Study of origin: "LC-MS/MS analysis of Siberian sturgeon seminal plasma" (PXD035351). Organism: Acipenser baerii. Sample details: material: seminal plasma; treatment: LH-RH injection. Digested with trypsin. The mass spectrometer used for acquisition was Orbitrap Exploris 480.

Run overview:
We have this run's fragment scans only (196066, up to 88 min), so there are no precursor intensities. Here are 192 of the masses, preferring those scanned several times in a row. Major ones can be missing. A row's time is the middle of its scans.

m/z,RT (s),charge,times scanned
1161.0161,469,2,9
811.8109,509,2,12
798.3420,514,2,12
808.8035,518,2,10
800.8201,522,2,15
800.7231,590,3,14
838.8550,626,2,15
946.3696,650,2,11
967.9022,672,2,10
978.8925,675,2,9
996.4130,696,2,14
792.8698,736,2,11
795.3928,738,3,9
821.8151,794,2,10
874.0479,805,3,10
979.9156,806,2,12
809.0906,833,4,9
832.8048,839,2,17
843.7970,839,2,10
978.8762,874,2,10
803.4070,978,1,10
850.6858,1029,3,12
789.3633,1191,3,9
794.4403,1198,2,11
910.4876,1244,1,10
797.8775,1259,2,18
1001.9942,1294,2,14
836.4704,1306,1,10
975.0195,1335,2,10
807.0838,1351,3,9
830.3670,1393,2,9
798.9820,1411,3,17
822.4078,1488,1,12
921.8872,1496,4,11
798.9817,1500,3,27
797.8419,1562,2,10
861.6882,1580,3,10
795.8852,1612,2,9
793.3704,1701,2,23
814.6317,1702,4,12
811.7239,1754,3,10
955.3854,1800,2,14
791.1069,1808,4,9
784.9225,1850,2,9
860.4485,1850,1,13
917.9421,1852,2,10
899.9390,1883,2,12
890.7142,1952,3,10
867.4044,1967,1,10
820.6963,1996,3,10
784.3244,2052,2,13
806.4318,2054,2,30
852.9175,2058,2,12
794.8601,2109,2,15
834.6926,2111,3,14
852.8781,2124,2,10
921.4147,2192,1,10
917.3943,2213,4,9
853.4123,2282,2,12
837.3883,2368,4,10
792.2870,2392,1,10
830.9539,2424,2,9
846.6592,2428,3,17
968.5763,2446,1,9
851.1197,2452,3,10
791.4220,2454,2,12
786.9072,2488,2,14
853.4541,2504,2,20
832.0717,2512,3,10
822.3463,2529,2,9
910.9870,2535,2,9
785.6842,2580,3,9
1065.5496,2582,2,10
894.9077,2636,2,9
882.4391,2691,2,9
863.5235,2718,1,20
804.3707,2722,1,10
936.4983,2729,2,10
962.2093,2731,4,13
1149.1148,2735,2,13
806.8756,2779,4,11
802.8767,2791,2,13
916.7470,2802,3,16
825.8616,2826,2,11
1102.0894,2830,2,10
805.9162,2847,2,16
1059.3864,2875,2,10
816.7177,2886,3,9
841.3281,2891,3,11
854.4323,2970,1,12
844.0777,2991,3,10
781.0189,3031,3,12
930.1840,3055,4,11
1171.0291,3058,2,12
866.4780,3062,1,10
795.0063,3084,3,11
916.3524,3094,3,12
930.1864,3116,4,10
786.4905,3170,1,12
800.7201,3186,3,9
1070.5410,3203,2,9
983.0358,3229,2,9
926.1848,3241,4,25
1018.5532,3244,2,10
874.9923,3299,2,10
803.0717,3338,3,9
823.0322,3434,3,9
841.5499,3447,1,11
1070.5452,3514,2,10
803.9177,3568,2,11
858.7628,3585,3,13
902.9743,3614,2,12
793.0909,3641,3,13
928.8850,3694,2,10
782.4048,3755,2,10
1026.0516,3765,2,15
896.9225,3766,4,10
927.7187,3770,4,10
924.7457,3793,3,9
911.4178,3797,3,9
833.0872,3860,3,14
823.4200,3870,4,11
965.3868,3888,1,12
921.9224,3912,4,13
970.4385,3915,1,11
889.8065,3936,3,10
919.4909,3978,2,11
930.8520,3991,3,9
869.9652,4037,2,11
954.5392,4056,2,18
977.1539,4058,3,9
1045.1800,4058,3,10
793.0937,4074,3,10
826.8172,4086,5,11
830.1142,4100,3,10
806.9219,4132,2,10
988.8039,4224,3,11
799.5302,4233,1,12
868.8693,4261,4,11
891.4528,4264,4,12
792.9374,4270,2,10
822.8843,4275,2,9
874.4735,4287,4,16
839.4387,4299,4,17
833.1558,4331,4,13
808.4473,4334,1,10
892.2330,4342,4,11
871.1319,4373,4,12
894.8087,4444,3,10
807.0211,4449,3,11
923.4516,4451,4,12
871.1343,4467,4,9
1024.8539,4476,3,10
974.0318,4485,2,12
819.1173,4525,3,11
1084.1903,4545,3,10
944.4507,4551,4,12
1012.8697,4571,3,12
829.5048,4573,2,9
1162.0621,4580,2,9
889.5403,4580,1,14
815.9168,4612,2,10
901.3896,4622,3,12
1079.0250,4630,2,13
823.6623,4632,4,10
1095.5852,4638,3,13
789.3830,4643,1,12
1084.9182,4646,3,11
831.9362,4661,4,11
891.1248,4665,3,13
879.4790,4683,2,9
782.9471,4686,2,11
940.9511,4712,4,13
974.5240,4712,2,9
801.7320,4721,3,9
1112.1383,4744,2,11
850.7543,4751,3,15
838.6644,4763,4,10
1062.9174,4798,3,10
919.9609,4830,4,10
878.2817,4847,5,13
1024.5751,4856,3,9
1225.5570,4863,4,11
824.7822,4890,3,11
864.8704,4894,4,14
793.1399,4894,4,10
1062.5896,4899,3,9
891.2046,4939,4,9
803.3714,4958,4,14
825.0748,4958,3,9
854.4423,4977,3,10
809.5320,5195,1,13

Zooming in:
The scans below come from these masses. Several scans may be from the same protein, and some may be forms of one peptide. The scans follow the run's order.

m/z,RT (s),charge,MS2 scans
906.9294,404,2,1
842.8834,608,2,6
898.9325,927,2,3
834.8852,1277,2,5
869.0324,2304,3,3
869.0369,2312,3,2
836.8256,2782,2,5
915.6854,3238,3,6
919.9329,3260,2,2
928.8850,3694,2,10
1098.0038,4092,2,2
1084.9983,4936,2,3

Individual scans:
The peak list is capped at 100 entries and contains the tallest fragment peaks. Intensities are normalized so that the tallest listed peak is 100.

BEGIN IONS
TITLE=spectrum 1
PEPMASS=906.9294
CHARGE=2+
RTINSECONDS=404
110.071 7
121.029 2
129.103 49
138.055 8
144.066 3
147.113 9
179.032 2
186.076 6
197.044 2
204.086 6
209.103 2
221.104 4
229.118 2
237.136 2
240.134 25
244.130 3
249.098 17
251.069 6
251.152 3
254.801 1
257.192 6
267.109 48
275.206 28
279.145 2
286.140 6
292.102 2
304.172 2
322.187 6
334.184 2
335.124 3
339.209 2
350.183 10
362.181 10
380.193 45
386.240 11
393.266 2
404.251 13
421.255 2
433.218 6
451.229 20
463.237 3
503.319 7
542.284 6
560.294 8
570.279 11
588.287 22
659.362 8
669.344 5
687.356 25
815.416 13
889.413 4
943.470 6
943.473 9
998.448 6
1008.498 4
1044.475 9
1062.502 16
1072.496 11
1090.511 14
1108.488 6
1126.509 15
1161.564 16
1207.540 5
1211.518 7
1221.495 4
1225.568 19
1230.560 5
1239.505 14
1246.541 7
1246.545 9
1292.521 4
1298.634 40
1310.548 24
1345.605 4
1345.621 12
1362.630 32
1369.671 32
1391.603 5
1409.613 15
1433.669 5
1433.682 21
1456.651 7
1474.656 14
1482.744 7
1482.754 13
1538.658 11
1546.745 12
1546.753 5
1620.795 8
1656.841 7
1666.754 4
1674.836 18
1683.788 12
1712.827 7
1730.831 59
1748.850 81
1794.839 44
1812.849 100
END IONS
Peptide: no reliable match

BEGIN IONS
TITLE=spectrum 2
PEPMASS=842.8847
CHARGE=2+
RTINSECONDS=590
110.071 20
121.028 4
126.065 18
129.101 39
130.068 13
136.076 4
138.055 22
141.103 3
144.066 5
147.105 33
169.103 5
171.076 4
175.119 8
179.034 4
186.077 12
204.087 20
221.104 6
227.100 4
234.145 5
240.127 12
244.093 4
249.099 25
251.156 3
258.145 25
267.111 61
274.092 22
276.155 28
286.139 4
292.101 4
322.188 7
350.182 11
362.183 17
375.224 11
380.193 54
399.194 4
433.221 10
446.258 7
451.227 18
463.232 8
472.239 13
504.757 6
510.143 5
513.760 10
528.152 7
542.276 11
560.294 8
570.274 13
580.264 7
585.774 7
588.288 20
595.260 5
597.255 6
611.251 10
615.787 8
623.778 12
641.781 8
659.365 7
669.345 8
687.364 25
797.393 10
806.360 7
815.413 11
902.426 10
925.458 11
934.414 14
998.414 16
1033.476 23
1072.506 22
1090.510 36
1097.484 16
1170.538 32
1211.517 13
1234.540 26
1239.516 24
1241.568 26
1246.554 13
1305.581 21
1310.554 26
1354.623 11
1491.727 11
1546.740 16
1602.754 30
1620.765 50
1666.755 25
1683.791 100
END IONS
Peptide: none found

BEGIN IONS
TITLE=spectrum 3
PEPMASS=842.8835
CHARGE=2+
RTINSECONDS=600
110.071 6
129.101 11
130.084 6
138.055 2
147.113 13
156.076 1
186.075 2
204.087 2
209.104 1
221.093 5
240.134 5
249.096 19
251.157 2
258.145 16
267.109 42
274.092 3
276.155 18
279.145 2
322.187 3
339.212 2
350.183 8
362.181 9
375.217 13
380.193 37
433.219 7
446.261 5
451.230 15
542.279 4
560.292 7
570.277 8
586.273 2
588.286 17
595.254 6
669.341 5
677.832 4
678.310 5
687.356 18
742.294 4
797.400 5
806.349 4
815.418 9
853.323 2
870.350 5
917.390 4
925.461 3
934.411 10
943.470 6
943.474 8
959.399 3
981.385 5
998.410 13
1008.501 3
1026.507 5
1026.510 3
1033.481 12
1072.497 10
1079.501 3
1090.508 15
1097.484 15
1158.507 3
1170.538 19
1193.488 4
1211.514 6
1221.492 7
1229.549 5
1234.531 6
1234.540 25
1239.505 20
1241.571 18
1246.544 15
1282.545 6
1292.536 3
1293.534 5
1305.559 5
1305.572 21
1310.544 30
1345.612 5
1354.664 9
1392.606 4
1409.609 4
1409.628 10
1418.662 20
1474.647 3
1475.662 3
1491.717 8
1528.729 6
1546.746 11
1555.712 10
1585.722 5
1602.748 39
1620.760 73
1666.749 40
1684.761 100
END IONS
Peptide: no reliable match

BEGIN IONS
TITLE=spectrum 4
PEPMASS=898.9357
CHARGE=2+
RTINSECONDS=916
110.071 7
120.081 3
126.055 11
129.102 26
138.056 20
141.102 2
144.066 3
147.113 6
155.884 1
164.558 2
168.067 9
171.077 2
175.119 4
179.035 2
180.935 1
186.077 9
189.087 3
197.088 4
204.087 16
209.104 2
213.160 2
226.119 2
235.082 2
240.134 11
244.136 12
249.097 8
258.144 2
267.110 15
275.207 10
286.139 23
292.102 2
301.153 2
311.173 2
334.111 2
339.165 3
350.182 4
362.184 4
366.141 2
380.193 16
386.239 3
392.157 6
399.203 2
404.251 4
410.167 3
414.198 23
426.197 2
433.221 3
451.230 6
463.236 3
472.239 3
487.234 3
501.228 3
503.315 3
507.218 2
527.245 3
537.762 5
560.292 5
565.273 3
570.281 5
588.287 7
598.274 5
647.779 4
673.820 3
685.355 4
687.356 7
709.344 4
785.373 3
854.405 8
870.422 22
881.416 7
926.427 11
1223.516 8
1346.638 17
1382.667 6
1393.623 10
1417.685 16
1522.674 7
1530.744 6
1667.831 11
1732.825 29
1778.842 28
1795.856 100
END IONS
Peptide: unassigned

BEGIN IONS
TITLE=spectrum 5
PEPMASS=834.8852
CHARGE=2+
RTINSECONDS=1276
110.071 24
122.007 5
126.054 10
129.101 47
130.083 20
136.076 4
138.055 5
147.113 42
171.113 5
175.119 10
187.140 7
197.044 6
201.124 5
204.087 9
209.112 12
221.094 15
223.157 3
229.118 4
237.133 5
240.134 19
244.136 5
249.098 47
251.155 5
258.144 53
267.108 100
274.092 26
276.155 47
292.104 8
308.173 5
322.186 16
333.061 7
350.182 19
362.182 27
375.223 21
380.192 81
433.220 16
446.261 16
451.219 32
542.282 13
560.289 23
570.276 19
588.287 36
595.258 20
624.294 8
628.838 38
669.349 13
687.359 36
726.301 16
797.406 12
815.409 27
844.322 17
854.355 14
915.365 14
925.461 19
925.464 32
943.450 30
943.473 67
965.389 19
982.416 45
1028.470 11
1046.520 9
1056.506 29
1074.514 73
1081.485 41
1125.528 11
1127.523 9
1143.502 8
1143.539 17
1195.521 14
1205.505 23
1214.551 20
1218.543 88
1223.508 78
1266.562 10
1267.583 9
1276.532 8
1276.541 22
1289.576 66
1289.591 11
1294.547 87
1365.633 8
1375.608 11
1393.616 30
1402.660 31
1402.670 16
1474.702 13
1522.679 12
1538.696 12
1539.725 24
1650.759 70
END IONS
Peptide: unidentified

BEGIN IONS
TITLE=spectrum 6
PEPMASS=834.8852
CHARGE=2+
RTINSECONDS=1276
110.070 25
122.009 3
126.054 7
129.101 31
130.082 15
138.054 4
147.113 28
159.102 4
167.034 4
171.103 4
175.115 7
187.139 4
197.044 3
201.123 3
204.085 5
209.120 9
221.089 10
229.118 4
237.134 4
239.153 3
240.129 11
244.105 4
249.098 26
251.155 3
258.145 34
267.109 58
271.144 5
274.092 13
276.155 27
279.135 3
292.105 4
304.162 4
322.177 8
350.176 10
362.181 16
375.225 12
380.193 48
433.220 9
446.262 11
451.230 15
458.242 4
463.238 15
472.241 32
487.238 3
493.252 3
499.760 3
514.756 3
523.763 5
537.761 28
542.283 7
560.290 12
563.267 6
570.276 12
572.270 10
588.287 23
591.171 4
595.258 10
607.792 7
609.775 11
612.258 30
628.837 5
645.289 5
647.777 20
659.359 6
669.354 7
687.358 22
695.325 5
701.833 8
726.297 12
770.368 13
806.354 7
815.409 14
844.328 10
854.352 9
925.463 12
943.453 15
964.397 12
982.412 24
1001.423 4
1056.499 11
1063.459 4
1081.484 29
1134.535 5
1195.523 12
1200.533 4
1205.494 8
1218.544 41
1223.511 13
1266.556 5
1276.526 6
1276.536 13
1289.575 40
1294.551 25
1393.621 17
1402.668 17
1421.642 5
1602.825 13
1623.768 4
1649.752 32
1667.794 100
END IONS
Peptide: no confident match

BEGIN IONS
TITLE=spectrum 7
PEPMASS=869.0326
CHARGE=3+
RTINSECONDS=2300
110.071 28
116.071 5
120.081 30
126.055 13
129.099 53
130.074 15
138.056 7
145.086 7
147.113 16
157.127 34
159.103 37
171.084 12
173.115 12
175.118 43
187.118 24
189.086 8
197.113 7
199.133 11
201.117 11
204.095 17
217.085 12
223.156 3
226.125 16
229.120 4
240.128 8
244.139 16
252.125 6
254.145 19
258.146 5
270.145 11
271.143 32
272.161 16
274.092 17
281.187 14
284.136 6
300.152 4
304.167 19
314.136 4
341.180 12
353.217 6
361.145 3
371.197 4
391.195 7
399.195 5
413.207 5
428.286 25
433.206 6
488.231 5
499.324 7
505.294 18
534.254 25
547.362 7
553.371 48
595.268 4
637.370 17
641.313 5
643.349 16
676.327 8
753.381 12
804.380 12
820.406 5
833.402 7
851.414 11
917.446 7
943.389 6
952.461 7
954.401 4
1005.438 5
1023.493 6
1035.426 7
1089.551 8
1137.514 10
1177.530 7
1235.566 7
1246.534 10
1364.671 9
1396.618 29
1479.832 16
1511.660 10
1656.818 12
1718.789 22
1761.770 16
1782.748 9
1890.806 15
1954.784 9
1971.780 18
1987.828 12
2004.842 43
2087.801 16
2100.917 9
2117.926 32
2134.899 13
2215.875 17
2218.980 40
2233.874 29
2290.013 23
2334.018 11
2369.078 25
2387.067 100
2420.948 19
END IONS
Peptide: IASVFESCCSKDESHLMTCTEER
Confidence: 40%
Protein: Serum albumin 2 (EOD39_11471, A0A662YVA5, Acipenser ruthenus), if the peptide is right
Labelled peaks: 175.12 y1 | 304.17 y2 | 433.21 y3 | 534.25 y4 | 2087.80 y18 | 2420.95 y21 | 1246.53 y22 2+ | 272.16 b3 | 361.15 y6-NH3 2+ | 1035.43 y18-H2O 2+ | 254.15 b3-H2O | 353.22 b4-H2O | 1137.51 b11-H2O | 110.07 immonium H | 120.08 immonium F

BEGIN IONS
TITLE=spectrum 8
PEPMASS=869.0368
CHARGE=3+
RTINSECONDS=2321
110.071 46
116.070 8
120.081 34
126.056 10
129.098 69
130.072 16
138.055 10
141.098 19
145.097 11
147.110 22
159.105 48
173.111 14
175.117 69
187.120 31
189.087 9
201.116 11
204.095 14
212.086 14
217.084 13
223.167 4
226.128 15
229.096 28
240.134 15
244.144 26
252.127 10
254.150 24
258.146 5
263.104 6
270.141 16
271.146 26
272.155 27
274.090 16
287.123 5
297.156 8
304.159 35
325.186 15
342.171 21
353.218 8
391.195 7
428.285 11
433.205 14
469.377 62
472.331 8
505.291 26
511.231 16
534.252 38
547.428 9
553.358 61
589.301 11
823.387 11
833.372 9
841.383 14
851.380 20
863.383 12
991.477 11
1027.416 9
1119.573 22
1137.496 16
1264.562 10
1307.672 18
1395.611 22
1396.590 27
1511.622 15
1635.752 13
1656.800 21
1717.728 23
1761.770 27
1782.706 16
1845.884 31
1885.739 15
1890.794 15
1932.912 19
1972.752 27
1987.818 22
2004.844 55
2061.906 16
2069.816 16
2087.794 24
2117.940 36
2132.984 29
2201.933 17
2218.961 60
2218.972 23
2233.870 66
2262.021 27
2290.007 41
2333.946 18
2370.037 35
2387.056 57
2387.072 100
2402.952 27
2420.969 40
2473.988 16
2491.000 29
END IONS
Peptide: IASVFESCCSKDESHLMTCTEER
Confidence: 70%
Protein: Serum albumin 2 (EOD39_11471, A0A662YVA5, Acipenser ruthenus), if the peptide is right
Labelled peaks: 175.12 y1 | 304.16 y2 | 433.21 y3 | 534.25 y4 | 833.37 y14 2+ | 2087.79 y18 | 2333.95 y20 | 2420.97 y21 | 272.16 b3 | 1027.42 b10 | 2069.82 y18-H2O | 2402.95 y21-H2O | 2473.99 y22-H2O | 254.15 b3-H2O | 353.22 b4-H2O | 1137.50 b11-H2O | 110.07 immonium H | 120.08 immonium F

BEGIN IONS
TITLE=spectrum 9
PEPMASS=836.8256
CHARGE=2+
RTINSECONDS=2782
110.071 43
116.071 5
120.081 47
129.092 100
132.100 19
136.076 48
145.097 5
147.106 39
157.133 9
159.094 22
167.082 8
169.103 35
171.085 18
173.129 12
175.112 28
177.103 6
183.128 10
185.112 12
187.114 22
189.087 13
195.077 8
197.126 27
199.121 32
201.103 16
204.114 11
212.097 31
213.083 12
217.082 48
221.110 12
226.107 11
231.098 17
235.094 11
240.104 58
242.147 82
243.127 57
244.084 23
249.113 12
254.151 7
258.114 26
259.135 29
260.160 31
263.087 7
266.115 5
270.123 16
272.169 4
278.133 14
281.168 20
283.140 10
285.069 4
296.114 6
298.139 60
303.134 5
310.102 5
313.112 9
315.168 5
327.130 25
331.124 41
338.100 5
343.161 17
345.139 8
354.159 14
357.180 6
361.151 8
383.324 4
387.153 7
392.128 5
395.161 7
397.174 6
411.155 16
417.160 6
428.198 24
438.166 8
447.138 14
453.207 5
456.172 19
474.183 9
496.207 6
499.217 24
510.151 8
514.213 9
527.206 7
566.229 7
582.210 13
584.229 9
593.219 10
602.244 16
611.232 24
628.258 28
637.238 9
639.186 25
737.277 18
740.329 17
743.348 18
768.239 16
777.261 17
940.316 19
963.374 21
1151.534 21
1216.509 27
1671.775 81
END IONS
Peptide: TDNPAEC[+45.9877]YGGTEEQL
Confidence: 99%
Protein: Serum albumin 2 (EOD39_11471, A0A662YVA5, Acipenser ruthenus)
Labelled peaks: 132.10 y1 | 260.16 y2 | 217.08 b2 | 331.12 b3 | 499.22 b5 | 628.26 b6 | 777.26 b7 | 940.32 b8 | 313.11 b3-H2O | 411.16 b4-NH3 | 611.23 b6-NH3 | 189.09 a2 | 303.13 a3 | 136.08 immonium Y

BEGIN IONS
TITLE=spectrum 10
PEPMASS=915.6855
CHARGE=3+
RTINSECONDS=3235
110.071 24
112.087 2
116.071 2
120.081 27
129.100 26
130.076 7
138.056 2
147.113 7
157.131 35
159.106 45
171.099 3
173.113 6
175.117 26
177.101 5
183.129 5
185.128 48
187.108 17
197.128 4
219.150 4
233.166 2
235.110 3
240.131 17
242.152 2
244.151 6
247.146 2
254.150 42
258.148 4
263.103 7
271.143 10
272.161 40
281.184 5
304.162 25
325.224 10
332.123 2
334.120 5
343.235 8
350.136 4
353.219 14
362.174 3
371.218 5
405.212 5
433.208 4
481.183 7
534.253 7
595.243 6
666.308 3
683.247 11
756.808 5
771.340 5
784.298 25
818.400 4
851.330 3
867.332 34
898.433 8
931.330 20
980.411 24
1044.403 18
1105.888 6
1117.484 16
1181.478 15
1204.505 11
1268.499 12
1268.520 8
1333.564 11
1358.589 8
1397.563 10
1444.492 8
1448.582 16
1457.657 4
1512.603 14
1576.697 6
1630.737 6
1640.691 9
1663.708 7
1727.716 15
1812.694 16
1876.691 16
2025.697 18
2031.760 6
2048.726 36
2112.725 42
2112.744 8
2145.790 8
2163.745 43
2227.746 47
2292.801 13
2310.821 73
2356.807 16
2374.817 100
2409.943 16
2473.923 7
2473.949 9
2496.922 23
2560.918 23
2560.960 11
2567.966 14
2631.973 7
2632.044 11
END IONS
Peptide: IASVFESC[+47.9847]C[+45.9877]SKDESHLMTC[+45.9877]TEER
Confidence: 65%
Protein: Serum albumin 2 (EOD39_11471, A0A662YVA5, Acipenser ruthenus), if the peptide is right
Labelled peaks: 175.12 y1 | 304.16 y2 | 433.21 y3 | 534.25 y4 | 683.25 y5 | 784.30 y6 | 2227.75 y18 | 2374.82 y19 | 2473.92 y20 | 2560.96 y21 | 2631.97 y22 | 185.13 b2 | 272.16 b3 | 1105.89 y18-NH3 2+ | 2356.81 y19-H2O | 254.15 b3-H2O | 353.22 b4-H2O | 1812.69 b16-H2O | 157.13 a2 | 405.21 internal ASVF | 110.07 immonium H | 112.09 immonium R-NH3 | 120.08 immonium F

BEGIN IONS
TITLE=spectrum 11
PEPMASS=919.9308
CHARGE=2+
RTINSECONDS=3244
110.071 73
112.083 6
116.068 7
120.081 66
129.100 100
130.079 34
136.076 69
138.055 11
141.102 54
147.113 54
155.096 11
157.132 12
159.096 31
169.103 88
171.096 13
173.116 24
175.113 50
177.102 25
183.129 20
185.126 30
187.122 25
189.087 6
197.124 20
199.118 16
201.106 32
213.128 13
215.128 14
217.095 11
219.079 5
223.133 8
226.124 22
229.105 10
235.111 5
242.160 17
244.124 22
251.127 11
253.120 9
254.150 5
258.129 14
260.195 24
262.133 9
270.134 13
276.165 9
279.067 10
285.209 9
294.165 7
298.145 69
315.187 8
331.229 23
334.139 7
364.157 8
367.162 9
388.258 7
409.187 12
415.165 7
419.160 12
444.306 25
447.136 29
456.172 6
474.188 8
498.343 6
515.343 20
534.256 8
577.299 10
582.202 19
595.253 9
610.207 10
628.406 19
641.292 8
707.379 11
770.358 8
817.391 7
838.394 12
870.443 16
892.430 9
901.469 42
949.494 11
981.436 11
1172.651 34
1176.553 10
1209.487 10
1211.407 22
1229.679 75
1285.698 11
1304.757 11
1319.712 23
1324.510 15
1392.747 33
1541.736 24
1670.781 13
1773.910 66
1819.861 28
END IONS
Peptide: PAEC[+45.9877]YGGTEEQLALAIK
Confidence: 99%
Protein: Serum albumin 2 (EOD39_11471, A0A662YVA5, Acipenser ruthenus)
Labelled peaks: 147.11 y1 | 260.20 y2 | 331.23 y3 | 1172.65 y11 | 1229.68 y12 | 1392.75 y13 | 1541.74 y14 | 1670.78 y15 | 298.15 b3 | 447.14 b4 | 610.21 b5 | 1324.51 b12 | 141.10 a2 | 582.20 a5 | 136.08 immonium Y

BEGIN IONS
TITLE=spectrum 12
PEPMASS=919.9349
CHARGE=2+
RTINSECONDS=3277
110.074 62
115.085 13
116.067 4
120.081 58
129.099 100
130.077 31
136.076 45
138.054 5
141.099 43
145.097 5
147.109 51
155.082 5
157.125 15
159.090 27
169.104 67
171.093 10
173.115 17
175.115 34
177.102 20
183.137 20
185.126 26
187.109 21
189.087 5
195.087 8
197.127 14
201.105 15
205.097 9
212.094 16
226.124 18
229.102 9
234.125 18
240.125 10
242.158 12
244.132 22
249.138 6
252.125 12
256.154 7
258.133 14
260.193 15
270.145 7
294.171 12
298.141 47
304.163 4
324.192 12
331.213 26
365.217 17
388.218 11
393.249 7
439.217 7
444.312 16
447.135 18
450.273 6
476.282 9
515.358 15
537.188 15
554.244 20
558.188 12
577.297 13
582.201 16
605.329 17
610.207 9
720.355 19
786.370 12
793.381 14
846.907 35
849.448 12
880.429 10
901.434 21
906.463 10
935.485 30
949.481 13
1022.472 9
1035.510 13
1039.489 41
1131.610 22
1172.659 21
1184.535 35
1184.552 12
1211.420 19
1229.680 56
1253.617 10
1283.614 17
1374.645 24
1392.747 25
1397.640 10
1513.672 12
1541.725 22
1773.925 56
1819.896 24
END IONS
The same precursor as scan 11. The peaks in common include scan 11's b3, b4, b5, y2, y11, y12, y13 and y14.
Peptide: PAEC[+45.9877]YGGTEEQLALAIK
Confidence: 99%
Protein: Serum albumin 2 (EOD39_11471, A0A662YVA5, Acipenser ruthenus)
Labelled peaks: 260.19 y2 | 444.31 y4 | 515.36 y5 | 1172.66 y11 | 1229.68 y12 | 1392.75 y13 | 1541.73 y14 | 298.14 b3 | 447.14 b4 | 610.21 b5 | 1211.42 b11 | 270.15 a3 | 136.08 immonium Y

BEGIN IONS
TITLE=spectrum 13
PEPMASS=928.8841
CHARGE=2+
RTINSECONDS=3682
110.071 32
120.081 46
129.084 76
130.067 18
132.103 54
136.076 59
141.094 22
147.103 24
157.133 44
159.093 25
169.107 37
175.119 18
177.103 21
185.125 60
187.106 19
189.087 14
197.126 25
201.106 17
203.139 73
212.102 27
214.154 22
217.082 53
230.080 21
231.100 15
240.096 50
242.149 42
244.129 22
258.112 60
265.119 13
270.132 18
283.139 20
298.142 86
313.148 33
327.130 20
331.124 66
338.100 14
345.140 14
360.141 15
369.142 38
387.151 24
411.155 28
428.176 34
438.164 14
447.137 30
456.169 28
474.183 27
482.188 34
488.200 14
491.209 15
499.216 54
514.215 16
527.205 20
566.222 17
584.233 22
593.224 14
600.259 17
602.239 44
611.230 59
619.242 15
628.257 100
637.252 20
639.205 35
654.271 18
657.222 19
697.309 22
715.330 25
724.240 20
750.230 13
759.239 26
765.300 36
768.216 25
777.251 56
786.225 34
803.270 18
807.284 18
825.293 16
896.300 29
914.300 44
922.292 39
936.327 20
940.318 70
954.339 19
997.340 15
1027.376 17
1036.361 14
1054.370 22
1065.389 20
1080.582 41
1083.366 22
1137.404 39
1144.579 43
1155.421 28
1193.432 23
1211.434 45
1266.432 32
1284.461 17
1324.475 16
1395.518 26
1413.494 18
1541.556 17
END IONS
Compared with scan 9, the neutral mass is about 184.12 Da heavier. The peaks in common include that scan's b2, b3, b5, b6, b7, b8 and y1.
Peptide: TDNPAEC[+45.9877]YGGTEEQLAL
Confidence: 99%
Protein: Serum albumin 2 (EOD39_11471, A0A662YVA5, Acipenser ruthenus)
Labelled peaks: 132.10 y1 | 203.14 y2 | 217.08 b2 | 331.12 b3 | 428.18 b4 | 499.22 b5 | 628.26 b6 | 777.25 b7 | 940.32 b8 | 997.34 b9 | 1054.37 b10 | 1155.42 b11 | 1284.46 b12 | 1413.49 b13 | 1541.56 b14 | 411.16 b4-NH3 | 482.19 b5-NH3 | 611.23 b6-NH3 | 759.24 b7-H2O | 1036.36 b10-H2O | 1137.40 b11-H2O | 1266.43 b12-H2O | 189.09 a2 | 600.26 a6 | 283.14 internal NPA | 298.14 internal PAE | 327.13 internal DNP | 345.14 internal GGTE | 360.14 internal TEE | 369.14 internal EEQ-H2O | 387.15 internal EEQ | 447.14 internal PAEC[+45.9877] | 488.20 internal TEEQ | 136.08 immonium Y

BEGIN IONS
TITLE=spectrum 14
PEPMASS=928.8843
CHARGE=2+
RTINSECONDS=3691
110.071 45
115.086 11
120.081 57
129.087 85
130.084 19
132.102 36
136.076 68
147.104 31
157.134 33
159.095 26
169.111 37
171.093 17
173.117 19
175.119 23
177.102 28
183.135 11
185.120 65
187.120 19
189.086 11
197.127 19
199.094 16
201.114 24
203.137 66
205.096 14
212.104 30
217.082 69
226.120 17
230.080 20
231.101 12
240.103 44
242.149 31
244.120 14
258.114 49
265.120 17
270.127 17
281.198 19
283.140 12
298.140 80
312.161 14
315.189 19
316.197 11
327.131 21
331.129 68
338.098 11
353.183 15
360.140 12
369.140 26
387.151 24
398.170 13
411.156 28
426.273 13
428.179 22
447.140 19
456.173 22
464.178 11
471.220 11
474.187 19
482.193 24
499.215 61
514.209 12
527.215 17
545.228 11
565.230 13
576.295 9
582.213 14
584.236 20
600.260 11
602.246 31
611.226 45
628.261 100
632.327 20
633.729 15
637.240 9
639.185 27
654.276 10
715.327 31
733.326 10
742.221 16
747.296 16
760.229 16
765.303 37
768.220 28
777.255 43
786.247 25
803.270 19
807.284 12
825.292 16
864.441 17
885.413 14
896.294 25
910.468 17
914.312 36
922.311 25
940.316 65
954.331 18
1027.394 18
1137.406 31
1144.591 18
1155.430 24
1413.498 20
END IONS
The same precursor as scan 13 and at about the same time. Recurring here: scan 13's b5, b6, b7, b8, b11, b13, y1 and y2.
Peptide: TDNPAEC[+45.9877]YGGTEEQLAL
Confidence: 99%
Protein: Serum albumin 2 (EOD39_11471, A0A662YVA5, Acipenser ruthenus)
Labelled peaks: 132.10 y1 | 203.14 y2 | 217.08 b2 | 331.13 b3 | 428.18 b4 | 499.22 b5 | 628.26 b6 | 777.26 b7 | 940.32 b8 | 1155.43 b11 | 1413.50 b13 | 426.27 y4-H2O | 411.16 b4-NH3 | 482.19 b5-NH3 | 611.23 b6-NH3 | 760.23 b7-NH3 | 922.31 b8-H2O | 1137.41 b11-H2O | 189.09 a2 | 471.22 a5 | 600.26 a6 | 283.14 internal NPA | 298.14 internal PAE | 327.13 internal DNP | 360.14 internal TEE | 369.14 internal EEQ-H2O | 387.15 internal EEQ | 398.17 internal DNPA | 447.14 internal PAEC[+45.9877] | 136.08 immonium Y

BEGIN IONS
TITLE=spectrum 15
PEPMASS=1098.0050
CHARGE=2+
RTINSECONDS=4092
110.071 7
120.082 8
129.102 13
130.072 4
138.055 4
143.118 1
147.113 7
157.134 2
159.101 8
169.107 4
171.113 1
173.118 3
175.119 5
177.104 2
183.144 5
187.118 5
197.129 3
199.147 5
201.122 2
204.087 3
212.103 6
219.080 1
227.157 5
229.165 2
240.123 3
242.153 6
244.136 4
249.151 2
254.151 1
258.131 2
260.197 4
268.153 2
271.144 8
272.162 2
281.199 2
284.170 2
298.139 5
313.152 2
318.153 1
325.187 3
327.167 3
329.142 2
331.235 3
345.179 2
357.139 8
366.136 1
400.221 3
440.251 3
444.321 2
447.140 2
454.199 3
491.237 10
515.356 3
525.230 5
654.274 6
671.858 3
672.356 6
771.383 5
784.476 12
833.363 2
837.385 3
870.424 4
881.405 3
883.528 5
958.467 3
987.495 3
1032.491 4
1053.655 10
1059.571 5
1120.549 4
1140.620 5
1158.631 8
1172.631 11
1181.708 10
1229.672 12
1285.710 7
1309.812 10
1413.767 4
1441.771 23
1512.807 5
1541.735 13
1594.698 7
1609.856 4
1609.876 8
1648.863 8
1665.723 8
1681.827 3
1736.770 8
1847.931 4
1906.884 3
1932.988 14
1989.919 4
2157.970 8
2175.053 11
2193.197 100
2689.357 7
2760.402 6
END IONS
Peptide: [+26.0157]-TDNPAEC[+45.9877]YGGTEEQLALAIK
Confidence: 40%
Protein: Serum albumin 2 (EOD39_11471, A0A662YVA5, Acipenser ruthenus), if the peptide is right
Labelled peaks: 147.11 y1 | 260.20 y2 | 331.24 y3 | 444.32 y4 | 515.36 y5 | 1229.67 y12 | 1541.74 y14 | 771.38 y14 2+ | 357.14 b3 | 454.20 b4 | 525.23 b5 | 654.27 b6 | 129.10 y1-H2O | 329.14 a3

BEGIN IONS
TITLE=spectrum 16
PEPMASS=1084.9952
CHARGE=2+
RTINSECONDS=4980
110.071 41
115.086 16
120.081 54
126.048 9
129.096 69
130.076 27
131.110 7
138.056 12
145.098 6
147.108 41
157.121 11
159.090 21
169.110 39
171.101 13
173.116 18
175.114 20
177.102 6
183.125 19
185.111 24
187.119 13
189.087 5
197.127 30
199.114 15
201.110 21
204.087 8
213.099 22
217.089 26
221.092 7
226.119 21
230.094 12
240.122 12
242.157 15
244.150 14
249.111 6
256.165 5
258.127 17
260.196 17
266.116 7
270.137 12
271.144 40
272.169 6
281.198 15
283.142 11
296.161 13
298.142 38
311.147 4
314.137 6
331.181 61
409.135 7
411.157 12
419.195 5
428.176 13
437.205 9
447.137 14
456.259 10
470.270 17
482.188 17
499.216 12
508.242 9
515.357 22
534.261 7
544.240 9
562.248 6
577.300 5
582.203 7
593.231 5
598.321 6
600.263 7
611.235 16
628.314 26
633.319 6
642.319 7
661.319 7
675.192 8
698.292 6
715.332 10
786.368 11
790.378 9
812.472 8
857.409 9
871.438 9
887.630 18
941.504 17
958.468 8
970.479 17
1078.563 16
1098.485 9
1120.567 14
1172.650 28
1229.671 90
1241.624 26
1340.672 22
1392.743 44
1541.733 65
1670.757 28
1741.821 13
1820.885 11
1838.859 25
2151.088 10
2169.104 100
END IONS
Against scan 14, the neutral mass is about 312.22 Da heavier. The peaks in common include scan 14's b4 and b5. Shifted by that mass: that scan's y2 to 515.36 (y5 here).
Peptide: TDNPAEC[+45.9877]YGGTEEQLALAIK
Confidence: 90%
Protein: Serum albumin 2 (EOD39_11471, A0A662YVA5, Acipenser ruthenus)
Labelled peaks: 260.20 y2 | 515.36 y5 | 1172.65 y11 | 1229.67 y12 | 1392.74 y13 | 1541.73 y14 | 1670.76 y15 | 1741.82 y16 | 1838.86 y17 | 428.18 b4 | 499.22 b5 | 411.16 b4-NH3 | 482.19 b5-NH3 | 611.24 b6-NH3 | 189.09 a2 | 256.17 internal ALA | 283.14 internal NPA | 298.14 internal PAE | 447.14 internal PAEC[+45.9877]

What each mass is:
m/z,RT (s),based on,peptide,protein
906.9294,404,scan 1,unassigned,-
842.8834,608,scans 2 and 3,unassigned,-
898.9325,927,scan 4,unassigned,-
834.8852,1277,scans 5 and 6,unassigned,-
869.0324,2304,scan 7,IASVFESCCSKDESHLMTCTEER (only a guess),"Serum albumin 2 (A0A662YVA5), if the peptide is right"
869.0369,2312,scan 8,IASVFESCCSKDESHLMTCTEER (uncertain),"Serum albumin 2 (A0A662YVA5), if the peptide is right"
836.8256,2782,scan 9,TDNPAEC[+45.9877]YGGTEEQL,Serum albumin 2 (A0A662YVA5)
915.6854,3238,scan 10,IASVFESC[+47.9847]C[+45.9877]SKDESHLMTC[+45.9877]TEER (uncertain),"Serum albumin 2 (A0A662YVA5), if the peptide is right"
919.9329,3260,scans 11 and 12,PAEC[+45.9877]YGGTEEQLALAIK,Serum albumin 2 (A0A662YVA5)
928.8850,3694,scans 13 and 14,TDNPAEC[+45.9877]YGGTEEQLAL,Serum albumin 2 (A0A662YVA5)
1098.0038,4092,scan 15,[+26.0157]-TDNPAEC[+45.9877]YGGTEEQLALAIK (only a guess),"Serum albumin 2 (A0A662YVA5), if the peptide is right"
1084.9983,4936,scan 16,TDNPAEC[+45.9877]YGGTEEQLALAIK,Serum albumin 2 (A0A662YVA5)

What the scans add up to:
- Scans 9, 11, 12, 13, 14 and 16: 4 peptides of Serum albumin 2 (EOD39_11471, A0A662YVA5, Acipenser ruthenus). These scans cover residues 427-446 of its 690 residues. Scans 7, 8, 10 and 15 may belong here too.